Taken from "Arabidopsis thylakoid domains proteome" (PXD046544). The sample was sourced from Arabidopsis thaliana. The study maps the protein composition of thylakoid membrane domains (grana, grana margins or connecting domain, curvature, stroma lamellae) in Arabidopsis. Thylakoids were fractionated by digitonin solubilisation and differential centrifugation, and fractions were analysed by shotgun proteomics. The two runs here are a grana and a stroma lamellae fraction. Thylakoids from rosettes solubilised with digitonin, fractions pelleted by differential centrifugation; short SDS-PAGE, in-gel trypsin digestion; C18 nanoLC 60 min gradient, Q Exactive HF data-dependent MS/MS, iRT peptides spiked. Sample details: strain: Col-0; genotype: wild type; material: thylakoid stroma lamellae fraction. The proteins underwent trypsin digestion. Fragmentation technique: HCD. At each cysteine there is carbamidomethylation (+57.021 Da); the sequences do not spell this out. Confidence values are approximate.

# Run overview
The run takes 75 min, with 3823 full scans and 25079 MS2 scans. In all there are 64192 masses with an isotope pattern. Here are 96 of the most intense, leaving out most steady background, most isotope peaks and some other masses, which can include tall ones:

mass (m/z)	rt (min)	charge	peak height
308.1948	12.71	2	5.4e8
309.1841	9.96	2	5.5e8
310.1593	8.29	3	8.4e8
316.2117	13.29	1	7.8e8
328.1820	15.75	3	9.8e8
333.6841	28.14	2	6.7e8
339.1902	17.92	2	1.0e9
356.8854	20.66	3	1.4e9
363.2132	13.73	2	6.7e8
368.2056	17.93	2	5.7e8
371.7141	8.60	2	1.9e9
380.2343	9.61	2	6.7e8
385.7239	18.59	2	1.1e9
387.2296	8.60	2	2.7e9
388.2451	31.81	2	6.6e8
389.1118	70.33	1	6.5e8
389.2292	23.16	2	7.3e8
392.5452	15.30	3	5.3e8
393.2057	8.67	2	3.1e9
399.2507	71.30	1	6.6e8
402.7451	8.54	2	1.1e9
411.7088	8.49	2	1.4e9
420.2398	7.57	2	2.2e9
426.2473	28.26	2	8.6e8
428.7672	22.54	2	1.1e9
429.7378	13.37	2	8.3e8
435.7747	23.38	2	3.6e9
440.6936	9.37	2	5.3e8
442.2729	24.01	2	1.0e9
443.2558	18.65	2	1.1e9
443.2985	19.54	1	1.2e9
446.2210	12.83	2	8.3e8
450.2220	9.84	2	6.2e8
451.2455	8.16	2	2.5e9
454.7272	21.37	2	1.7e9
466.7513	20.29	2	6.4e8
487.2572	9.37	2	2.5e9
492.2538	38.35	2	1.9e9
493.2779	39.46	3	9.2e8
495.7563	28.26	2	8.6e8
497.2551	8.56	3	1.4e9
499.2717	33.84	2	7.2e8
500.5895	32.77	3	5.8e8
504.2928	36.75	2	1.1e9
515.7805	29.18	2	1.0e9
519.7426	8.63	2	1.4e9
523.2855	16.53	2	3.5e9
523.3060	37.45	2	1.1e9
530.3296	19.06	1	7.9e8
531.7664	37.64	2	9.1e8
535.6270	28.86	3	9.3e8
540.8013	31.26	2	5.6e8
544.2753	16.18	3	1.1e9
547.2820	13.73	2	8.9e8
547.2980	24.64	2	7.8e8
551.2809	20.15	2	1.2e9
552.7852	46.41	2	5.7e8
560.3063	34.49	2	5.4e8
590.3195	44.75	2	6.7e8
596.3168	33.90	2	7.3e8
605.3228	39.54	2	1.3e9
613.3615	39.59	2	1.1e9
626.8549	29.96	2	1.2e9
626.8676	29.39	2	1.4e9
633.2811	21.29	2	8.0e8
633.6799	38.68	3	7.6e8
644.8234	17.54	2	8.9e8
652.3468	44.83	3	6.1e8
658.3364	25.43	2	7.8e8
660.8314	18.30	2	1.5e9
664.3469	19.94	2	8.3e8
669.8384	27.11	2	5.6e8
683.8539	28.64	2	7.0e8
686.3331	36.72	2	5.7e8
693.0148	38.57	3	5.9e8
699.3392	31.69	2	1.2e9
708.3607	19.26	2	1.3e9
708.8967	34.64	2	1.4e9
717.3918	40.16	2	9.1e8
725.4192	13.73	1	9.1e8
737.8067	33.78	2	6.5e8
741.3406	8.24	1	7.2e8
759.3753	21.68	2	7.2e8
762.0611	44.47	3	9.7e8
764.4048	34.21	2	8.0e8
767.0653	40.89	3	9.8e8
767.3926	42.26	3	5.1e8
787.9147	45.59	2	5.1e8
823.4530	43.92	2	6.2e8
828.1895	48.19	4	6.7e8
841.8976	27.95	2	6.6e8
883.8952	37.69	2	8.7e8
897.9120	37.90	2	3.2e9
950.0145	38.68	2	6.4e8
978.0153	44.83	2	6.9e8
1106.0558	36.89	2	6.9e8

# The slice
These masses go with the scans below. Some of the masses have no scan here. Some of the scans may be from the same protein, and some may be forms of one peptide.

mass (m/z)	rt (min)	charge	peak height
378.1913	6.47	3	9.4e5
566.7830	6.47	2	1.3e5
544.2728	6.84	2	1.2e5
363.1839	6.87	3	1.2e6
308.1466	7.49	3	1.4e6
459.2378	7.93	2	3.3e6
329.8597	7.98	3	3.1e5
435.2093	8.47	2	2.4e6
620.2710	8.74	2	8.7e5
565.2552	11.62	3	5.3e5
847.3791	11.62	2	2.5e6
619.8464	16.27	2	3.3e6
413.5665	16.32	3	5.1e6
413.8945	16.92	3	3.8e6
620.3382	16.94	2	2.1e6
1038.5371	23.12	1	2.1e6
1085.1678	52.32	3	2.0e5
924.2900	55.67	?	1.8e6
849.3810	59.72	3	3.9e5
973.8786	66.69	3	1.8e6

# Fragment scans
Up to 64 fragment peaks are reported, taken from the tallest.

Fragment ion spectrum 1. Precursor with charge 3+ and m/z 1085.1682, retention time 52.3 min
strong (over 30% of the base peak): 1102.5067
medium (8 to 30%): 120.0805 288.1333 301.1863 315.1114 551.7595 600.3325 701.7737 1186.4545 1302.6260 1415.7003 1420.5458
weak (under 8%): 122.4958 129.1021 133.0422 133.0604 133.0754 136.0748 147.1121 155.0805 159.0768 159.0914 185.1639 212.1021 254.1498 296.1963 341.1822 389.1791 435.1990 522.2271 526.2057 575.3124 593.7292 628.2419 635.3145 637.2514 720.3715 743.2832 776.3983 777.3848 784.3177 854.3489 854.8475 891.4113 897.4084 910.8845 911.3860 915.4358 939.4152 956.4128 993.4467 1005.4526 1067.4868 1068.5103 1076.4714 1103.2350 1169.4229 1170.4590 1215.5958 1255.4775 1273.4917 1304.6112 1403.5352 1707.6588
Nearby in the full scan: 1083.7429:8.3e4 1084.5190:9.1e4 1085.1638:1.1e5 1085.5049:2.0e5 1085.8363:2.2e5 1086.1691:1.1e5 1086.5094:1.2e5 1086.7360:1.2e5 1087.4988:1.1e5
Best match: GPCPNCGTENVSFFGTILSIPNDSNTNNVK
Assignment confidence: 0.99
Other contenders: none close
Source protein: PGR5-like protein 1B, chloroplastic (PGRL1B, Q8GYC7)
Peaks accounted for: 120.0805 -> F immonium, 129.1021 -> y1-H2O, 133.0422 -> C(cam) immonium, 147.1121 -> y1, 155.0805 -> b2, 159.0768 -> internal GT, 212.1021 -> internal PN, 315.1114 -> b3, 526.2057 -> b5, 551.7595 -> y10++, 575.3124 -> y5, 776.3983 -> y7, 891.4113 -> y8, 1005.4526 -> y9, 1102.5067 -> y10, 1169.4229 -> b11-NH3, 1186.4545 -> b11, 1215.5958 -> y11, 1255.4775 -> b12-H2O, 1273.4917 -> b12, 1302.6260 -> y12, 1403.5352 -> b13-NH3, 1415.7003 -> y13, 1420.5458 -> b13, 1707.6588 -> b16-H2O

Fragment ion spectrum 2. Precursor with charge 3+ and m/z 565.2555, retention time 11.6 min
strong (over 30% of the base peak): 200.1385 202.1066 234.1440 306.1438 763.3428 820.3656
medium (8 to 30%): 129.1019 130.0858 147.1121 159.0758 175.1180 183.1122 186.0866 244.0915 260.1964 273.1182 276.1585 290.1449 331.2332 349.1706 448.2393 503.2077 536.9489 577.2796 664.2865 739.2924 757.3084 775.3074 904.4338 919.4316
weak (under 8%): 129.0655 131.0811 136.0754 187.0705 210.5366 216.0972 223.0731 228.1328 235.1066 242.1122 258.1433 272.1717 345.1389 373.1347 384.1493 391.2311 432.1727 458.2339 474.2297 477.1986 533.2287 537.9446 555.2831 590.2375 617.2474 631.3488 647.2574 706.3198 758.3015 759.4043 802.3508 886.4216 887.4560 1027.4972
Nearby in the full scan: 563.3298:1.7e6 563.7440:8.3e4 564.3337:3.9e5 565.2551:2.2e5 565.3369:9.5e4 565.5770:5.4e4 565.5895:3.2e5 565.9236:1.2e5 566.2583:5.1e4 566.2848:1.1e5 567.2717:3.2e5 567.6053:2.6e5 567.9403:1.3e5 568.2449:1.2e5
Best match: ASTDQSGQVGGEEVDSK
Assignment confidence: 0.99
Other contenders: none close
Source protein: PGR5-like protein 1B, chloroplastic (PGRL1B, Q8GYC7)
Peaks accounted for: 129.1019 -> y1-H2O, 130.0858 -> y1-NH3, 131.0811 -> a2, 147.1121 -> y1, 159.0758 -> b2, 186.0866 -> internal GQ, 187.0705 -> internal GE, 200.1385 -> internal QV-CO, 216.0972 -> internal QS, 228.1328 -> internal QV, 234.1440 -> y2, 242.1122 -> b3-H2O, 244.0915 -> internal DQ, 273.1182 -> internal QSG, 345.1389 -> internal TDQ, 349.1706 -> y3, 373.1347 -> internal GGEE, 432.1727 -> internal STDQ, 448.2393 -> y4, 503.2077 -> b5, 577.2796 -> y5, 590.2375 -> b6, 647.2574 -> b7, 706.3198 -> y6, 757.3084 -> b8-H2O, 763.3428 -> y7, 802.3508 -> y8-H2O, 820.3656 -> y8, 919.4316 -> y9

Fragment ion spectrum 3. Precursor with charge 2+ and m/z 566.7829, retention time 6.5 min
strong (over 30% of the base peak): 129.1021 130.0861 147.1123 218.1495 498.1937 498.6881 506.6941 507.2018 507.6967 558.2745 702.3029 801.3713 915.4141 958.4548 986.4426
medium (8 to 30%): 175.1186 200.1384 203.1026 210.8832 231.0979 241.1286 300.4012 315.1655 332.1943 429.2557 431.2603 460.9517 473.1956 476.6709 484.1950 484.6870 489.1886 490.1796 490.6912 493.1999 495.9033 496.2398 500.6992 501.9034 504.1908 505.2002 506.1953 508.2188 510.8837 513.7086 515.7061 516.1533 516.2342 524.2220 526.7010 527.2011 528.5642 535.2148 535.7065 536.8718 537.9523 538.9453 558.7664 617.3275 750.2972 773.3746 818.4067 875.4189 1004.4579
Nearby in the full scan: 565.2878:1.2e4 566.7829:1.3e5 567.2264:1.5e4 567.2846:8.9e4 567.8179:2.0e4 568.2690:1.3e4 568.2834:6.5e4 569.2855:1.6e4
Best match: TREEGEVNAK
Assignment confidence: 0.99
Other contenders: none close
Source protein: Translation initiation factor IF-2, chloroplastic (At1g17220, Q9SHI1)
Peaks accounted for: 129.1021 -> y1-H2O, 130.0861 -> y1-NH3, 147.1123 -> y1, 200.1384 -> y2-H2O, 218.1495 -> y2, 241.1286 -> b2-NH3, 315.1655 -> y3-NH3, 332.1943 -> y3, 431.2603 -> y4, 516.2342 -> b4, 617.3275 -> y6, 702.3029 -> b6, 773.3746 -> a7, 801.3713 -> b7, 915.4141 -> b8, 958.4548 -> a9, 986.4426 -> b9

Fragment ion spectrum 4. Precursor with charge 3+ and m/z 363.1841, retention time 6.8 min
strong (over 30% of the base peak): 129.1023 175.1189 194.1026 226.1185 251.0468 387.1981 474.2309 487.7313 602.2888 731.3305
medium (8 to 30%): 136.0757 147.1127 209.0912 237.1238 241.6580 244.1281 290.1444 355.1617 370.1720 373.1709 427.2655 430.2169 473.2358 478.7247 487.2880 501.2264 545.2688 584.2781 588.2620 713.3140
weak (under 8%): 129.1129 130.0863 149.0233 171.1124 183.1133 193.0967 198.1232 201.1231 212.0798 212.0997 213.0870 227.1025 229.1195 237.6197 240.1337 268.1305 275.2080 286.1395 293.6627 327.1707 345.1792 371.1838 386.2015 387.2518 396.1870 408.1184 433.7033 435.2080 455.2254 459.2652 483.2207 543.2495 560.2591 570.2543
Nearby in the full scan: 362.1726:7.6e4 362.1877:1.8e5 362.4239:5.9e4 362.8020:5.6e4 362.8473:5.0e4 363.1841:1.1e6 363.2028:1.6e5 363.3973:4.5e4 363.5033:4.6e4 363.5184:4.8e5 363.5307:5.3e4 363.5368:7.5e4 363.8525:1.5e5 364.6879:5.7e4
Best match: IDKEGASPDR
Assignment confidence: 0.99
Other contenders: none close
Source protein: Translation initiation factor IF-2, chloroplastic (At1g17220, Q9SHI1)
Peaks accounted for: 129.1129 -> R immonium, 175.1189 -> y1, 194.1026 -> y3++, 201.1231 -> a2, 213.0870 -> internal PD, 229.1195 -> b2, 237.6197 -> y4++, 244.1281 -> internal DK, 290.1444 -> y2, 355.1617 -> internal DKE-H2O, 370.1720 -> y3-NH3, 373.1709 -> internal DKE, 386.2015 -> internal KEGA, 387.1981 -> y3, 430.2169 -> y8++, 474.2309 -> y4, 478.7247 -> y9-H2O++, 487.7313 -> y9++, 545.2688 -> y5, 584.2781 -> y6-H2O, 602.2888 -> y6, 713.3140 -> y7-H2O, 731.3305 -> y7

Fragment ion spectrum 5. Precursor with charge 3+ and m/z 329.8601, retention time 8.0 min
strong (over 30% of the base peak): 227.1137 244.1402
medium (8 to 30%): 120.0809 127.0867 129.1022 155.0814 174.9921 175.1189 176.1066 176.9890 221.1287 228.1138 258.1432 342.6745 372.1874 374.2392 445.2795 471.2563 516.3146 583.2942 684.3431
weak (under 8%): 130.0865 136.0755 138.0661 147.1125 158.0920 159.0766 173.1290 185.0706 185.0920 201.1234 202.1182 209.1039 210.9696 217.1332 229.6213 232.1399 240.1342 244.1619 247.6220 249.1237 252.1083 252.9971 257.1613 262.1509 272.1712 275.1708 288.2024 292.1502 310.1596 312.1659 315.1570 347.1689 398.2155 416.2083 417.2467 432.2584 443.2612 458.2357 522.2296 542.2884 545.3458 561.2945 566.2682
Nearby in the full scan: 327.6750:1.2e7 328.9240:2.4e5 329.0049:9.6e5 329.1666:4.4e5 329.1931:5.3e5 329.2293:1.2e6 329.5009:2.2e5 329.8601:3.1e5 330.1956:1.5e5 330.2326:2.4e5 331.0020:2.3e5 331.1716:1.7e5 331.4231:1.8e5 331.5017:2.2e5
Best match: KGDAVAAVQK via the M+1 peak
Assignment confidence: 0.90
Other contenders: none close
Source protein: Translation initiation factor IF-2, chloroplastic (At1g17220, Q9SHI1)
Peaks accounted for: 129.1022 -> y1-H2O, 130.0865 -> y1-NH3, 147.1125 -> y1, 257.1613 -> y2-H2O, 258.1432 -> y2-NH3, 275.1708 -> y2, 372.1874 -> b4, 374.2392 -> y3, 443.2612 -> a5, 445.2795 -> y4, 471.2563 -> b5, 516.3146 -> y5, 542.2884 -> b6

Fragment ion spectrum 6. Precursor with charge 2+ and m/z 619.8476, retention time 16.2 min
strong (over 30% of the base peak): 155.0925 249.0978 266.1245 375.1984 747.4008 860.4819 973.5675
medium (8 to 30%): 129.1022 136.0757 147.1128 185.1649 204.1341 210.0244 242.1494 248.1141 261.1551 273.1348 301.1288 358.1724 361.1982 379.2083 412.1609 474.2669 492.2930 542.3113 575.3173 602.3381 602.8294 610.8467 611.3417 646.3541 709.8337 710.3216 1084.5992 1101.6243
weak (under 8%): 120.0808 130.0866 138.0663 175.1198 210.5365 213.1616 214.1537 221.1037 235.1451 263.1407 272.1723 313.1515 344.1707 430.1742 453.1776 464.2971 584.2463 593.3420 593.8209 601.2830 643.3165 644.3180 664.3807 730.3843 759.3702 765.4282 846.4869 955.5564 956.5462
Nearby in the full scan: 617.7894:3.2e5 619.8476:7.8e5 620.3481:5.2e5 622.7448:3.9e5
Best match: HQLITATVNGGK
Assignment confidence: 0.99
Other contenders: none close
Source protein: Oxygen-evolving enhancer protein 2-1, chloroplastic (PSBP1, Q42029) (or a close relative)
Peaks accounted for: 129.1022 -> y1-H2O, 130.0866 -> y1-NH3, 147.1128 -> y1, 204.1341 -> y2, 214.1537 -> internal QL-CO, 242.1494 -> internal QL, 248.1141 -> b2-H2O, 249.0978 -> b2-NH3, 261.1551 -> y3, 266.1245 -> b2, 358.1724 -> y4-NH3, 361.1982 -> b3-H2O, 375.1984 -> y4, 379.2083 -> b3, 464.2971 -> a4, 474.2669 -> y5, 492.2930 -> b4, 542.3113 -> y11-H2O++, 575.3173 -> y6, 593.3420 -> b5, 610.8467 -> p-H2O++, 646.3541 -> y7, 664.3807 -> b6, 747.4008 -> y8, 765.4282 -> b7, 846.4869 -> b8-H2O, 860.4819 -> y9, 955.5564 -> y10-H2O, 956.5462 -> y10-NH3, 973.5675 -> y10, 1084.5992 -> y11-NH3, 1101.6243 -> y11

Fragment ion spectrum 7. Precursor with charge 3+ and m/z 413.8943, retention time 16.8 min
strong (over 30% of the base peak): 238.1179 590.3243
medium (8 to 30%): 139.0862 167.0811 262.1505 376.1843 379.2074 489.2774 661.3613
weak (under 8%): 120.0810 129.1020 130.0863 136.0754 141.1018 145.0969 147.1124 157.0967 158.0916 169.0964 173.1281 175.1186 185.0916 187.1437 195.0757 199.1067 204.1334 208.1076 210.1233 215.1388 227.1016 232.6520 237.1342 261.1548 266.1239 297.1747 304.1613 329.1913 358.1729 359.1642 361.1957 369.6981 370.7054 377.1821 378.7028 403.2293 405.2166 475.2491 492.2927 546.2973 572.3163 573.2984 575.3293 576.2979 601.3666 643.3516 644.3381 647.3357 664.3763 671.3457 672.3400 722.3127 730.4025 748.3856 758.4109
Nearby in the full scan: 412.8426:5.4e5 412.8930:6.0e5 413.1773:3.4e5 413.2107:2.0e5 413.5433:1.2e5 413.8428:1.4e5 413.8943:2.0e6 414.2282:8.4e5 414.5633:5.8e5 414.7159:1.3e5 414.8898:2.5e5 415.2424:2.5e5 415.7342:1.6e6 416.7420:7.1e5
Compared with scan 6, this peptide measures about 0.98 Da heavier. Recurring here: that scan's b2, b3, b4, b6, y1, y2 and y3. Shifted by that mass: scan 6's y4 to 376.1843, y5 to 475.2491, y6 to 576.2979, y7 to 647.3357, y8 to 748.3856.
Best match: HQLITATVN(+0.98)GGK
Assignment confidence: 0.99
Other contenders: none close
Source protein: Oxygen-evolving enhancer protein 2-1, chloroplastic (PSBP1, Q42029) (or a close relative)
Peaks accounted for: 129.1020 -> y1-H2O, 130.0863 -> y1-NH3, 147.1124 -> y1, 204.1334 -> y2, 261.1548 -> y3, 266.1239 -> b2, 297.1747 -> b5++, 358.1729 -> y4-H2O, 361.1957 -> b3-H2O, 376.1843 -> y4, 379.2074 -> b3, 475.2491 -> y5, 492.2927 -> b4, 575.3293 -> b5-H2O, 576.2979 -> y6, 647.3357 -> y7, 664.3763 -> b6, 748.3856 -> y8

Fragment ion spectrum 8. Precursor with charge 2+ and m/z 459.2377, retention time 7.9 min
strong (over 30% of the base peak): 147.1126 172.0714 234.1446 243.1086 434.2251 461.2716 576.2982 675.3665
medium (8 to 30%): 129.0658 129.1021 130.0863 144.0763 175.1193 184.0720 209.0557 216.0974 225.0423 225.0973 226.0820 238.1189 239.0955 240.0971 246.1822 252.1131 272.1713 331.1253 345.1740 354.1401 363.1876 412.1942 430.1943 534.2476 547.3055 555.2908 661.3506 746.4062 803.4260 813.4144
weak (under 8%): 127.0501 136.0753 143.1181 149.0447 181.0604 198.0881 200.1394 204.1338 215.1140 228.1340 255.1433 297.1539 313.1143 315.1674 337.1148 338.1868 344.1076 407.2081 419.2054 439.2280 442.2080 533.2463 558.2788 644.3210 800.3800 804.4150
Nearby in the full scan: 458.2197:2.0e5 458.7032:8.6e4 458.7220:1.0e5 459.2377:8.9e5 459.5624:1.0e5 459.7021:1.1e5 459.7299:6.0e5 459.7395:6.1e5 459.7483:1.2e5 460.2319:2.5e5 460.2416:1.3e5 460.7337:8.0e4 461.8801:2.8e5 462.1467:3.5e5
Best match: NGAVDSQVK
Assignment confidence: 0.99
Other contenders: none close
Source protein: Large ribosomal subunit protein uL2cz/uL2cy (rpl2-A, P56791)
Peaks accounted for: 129.0658 -> internal GA, 129.1021 -> y1-H2O, 130.0863 -> y1-NH3, 144.0763 -> a2, 147.1126 -> y1, 172.0714 -> b2, 198.0881 -> internal SQ-H2O, 200.1394 -> internal QV-CO, 215.1140 -> a3, 216.0974 -> internal SQ, 225.0973 -> b3-H2O, 226.0820 -> b3-NH3, 228.1340 -> internal QV, 243.1086 -> b3, 246.1822 -> y2, 297.1539 -> internal SQV-H2O, 313.1143 -> internal DSQ-H2O, 315.1674 -> internal SQV, 331.1253 -> internal DSQ, 338.1868 -> y6++, 430.1943 -> internal VDSQ, 461.2716 -> y4, 576.2982 -> y5, 675.3665 -> y6, 746.4062 -> y7, 803.4260 -> y8

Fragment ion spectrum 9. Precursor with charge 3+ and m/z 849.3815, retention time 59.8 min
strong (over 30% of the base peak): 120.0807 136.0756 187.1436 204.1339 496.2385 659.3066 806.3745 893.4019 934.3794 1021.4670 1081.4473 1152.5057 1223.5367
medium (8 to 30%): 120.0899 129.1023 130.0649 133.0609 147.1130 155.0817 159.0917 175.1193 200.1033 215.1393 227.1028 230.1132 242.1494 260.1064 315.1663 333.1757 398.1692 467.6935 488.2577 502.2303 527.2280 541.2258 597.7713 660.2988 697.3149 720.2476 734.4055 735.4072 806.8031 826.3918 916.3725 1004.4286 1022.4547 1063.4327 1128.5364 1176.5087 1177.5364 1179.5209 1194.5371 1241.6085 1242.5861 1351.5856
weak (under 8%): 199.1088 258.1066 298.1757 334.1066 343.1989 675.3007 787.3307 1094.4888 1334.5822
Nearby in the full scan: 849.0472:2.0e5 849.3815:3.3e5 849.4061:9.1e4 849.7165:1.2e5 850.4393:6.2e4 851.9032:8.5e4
Best match: TIGEM(+15.99)EQEFLQAMQSFYYEGK via the M+1 peak
Assignment confidence: 0.99
Other contenders: none close
Source protein: PGR5-like protein 1B, chloroplastic (PGRL1B, Q8GYC7)
Peaks accounted for: 120.0807 -> F immonium, 129.1023 -> y1-H2O, 136.0756 -> Y immonium, 147.1130 -> y1, 187.1436 -> a2, 200.1033 -> internal QA, 204.1339 -> y2, 215.1393 -> b2, 230.1132 -> internal EQ-CO, 242.1494 -> internal LQ, 258.1066 -> internal EQ, 260.1064 -> internal MQ, 315.1663 -> y3-H2O, 333.1757 -> y3, 334.1066 -> internal GEM(+15.99), 398.1692 -> internal SFY, 496.2385 -> y4, 502.2303 -> y8-H2O++, 659.3066 -> y5, 787.3307 -> b7-H2O, 806.3745 -> y6, 893.4019 -> y7, 916.3725 -> b8-H2O, 934.3794 -> b8, 1004.4286 -> y8-NH3, 1021.4670 -> y8, 1063.4327 -> b9-H2O, 1081.4473 -> b9, 1152.5057 -> y9, 1176.5087 -> b10-H2O, 1194.5371 -> b10, 1223.5367 -> y10, 1334.5822 -> y11-NH3, 1351.5856 -> y11

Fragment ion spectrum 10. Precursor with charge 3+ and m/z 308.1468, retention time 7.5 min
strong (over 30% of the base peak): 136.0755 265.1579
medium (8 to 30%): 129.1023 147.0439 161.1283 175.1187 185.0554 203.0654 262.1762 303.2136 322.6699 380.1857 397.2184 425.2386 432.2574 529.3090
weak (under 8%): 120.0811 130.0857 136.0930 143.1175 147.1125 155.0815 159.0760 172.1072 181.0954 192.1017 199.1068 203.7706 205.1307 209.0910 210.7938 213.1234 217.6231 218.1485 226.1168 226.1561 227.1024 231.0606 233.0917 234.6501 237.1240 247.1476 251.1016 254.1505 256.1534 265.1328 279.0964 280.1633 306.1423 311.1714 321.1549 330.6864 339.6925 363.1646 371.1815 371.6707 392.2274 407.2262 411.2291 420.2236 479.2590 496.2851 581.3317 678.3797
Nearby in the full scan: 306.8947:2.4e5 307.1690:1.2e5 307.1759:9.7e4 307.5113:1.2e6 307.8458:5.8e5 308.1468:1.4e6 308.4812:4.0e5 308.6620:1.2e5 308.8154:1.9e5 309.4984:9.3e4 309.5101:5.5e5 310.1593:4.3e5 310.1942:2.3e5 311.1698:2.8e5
Best match: YDDPEKR
Assignment confidence: 0.99
Other contenders: none close
Source protein: NADH dehydrogenase [ubiquinone] iron-sulfur protein 3 (NAD9, Q95748)
Peaks accounted for: 136.0755 -> Y immonium, 175.1187 -> y1, 199.1068 -> internal PE-CO, 203.0654 -> internal DD-CO, 209.0910 -> internal PE-H2O, 227.1024 -> internal PE, 231.0606 -> internal DD, 251.1016 -> a2, 256.1534 -> y4-H2O++, 265.1579 -> y4++, 279.0964 -> b2, 303.2136 -> y2, 322.6699 -> y5++, 371.1815 -> y6-H2O++, 371.6707 -> y6-NH3++, 380.1857 -> y6++, 432.2574 -> y3, 529.3090 -> y4

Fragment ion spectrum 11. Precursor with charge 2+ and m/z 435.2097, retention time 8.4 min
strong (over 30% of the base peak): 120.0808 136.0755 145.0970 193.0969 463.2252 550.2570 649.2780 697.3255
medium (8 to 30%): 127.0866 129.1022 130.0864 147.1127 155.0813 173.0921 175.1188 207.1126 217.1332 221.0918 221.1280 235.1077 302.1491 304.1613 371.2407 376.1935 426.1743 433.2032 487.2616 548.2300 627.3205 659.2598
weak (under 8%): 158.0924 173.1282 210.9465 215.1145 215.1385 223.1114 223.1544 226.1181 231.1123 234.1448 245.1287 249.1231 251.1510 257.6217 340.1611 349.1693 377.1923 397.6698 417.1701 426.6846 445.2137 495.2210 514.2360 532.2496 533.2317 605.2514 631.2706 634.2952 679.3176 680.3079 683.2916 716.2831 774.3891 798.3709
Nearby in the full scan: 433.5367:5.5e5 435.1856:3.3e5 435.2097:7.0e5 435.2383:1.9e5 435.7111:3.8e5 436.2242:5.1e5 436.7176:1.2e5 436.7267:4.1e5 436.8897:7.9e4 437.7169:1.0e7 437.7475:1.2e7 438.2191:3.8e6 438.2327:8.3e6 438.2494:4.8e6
Best match: ATFSSGSGR
Assignment confidence: 0.99
Other contenders: none close
Source protein: Translation initiation factor IF-2, chloroplastic (At1g17220, Q9SHI1)
Peaks accounted for: 120.0808 -> F immonium, 145.0970 -> a2, 155.0813 -> b2-H2O, 158.0924 -> y1-NH3, 173.0921 -> b2, 175.1188 -> y1, 207.1126 -> internal FS-CO, 215.1145 -> y2-NH3, 221.1280 -> internal TF-CO, 223.1114 -> y5-H2O++, 231.1123 -> internal TF-H2O, 235.1077 -> internal FS, 249.1231 -> internal TF, 302.1491 -> b3-H2O, 340.1611 -> y7-H2O++, 349.1693 -> y7++, 376.1935 -> y4, 445.2137 -> y5-H2O, 463.2252 -> y5, 532.2496 -> y6-H2O, 533.2317 -> b6-H2O, 550.2570 -> y6, 679.3176 -> y7-H2O, 697.3255 -> y7, 798.3709 -> y8

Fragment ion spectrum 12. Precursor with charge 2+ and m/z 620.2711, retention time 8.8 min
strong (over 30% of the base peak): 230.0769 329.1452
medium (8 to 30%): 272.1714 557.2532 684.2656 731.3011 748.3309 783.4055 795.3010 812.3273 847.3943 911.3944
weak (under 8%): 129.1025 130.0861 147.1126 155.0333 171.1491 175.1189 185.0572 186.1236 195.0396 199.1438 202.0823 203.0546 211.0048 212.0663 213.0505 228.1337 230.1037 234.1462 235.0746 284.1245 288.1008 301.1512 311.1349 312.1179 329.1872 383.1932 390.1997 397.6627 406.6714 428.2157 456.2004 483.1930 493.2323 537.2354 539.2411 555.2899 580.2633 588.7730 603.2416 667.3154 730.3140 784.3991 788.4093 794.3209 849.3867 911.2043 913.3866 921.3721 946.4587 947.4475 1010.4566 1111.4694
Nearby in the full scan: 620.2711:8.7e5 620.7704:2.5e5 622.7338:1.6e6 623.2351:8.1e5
Best match: DNVVQM(+15.99)M(+15.99)NEK
Assignment confidence: 0.99
Other contenders: none close
Source protein: Furry (F13G24.260, Q9SD78)
Peaks accounted for: 129.1025 -> y1-H2O, 130.0861 -> y1-NH3, 147.1126 -> y1, 171.1491 -> internal VV-CO, 199.1438 -> internal VV, 202.0823 -> a2, 212.0663 -> b2-H2O, 213.0505 -> b2-NH3, 228.1337 -> internal VQ, 230.0769 -> b2, 301.1512 -> a3, 311.1349 -> b3-H2O, 312.1179 -> b3-NH3, 329.1452 -> b3, 390.1997 -> y3, 397.6627 -> y6-H2O++, 406.6714 -> y6++, 428.2157 -> b4, 456.2004 -> y7++, 537.2354 -> y4, 539.2411 -> b5-NH3, 684.2656 -> y5, 748.3309 -> y6-CH4SO, 794.3209 -> y6-H2O, 795.3010 -> y6-NH3, 812.3273 -> y6, 847.3943 -> y7-CH4SO, 911.3944 -> y7, 946.4587 -> y8-CH4SO, 1010.4566 -> y8

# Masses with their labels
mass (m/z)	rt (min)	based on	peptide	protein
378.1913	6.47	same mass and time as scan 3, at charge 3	TREEGEVNAK	At1g17220
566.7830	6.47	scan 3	TREEGEVNAK	At1g17220
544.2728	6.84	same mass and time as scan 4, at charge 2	IDKEGASPDR	At1g17220
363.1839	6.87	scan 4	IDKEGASPDR	At1g17220
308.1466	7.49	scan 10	YDDPEKR	NAD9
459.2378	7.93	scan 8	NGAVDSQVK	rpl2-A
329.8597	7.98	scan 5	KGDAVAAVQK via the M+1 peak	At1g17220
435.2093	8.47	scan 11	ATFSSGSGR	At1g17220
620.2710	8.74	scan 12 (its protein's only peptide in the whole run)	DNVVQM(+15.99)M(+15.99)NEK	F13G24.260 (rests on one peptide)
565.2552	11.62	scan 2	ASTDQSGQVGGEEVDSK	PGRL1B
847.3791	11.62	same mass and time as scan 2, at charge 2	ASTDQSGQVGGEEVDSK	PGRL1B
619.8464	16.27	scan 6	HQLITATVNGGK	PSBP1 (or a close relative)
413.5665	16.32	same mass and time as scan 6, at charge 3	HQLITATVNGGK	PSBP1 (or a close relative)
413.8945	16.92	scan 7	HQLITATVN(+0.98)GGK	PSBP1 (or a close relative)
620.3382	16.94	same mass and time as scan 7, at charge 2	HQLITATVN(+0.98)GGK	PSBP1 (or a close relative)
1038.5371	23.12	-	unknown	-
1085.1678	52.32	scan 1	GPCPNCGTENVSFFGTILSIPNDSNTNNVK	PGRL1B
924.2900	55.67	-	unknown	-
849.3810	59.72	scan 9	TIGEM(+15.99)EQEFLQAMQSFYYEGK via the M+1 peak	PGRL1B
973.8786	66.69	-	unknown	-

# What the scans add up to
- Scans 1, 2 and 9: 3 peptides of PGR5-like protein 1B, chloroplastic (PGRL1B, Q8GYC7). These scans cover residues 50-66, 80-100 and 259-288 of its 313 residues.
- Scans 3, 4, 5 and 11: 4 peptides of Translation initiation factor IF-2, chloroplastic (At1g17220, Q9SHI1). These scans cover residues 212-221, 240-249, 614-623 and 924-932 of its 1026 residues.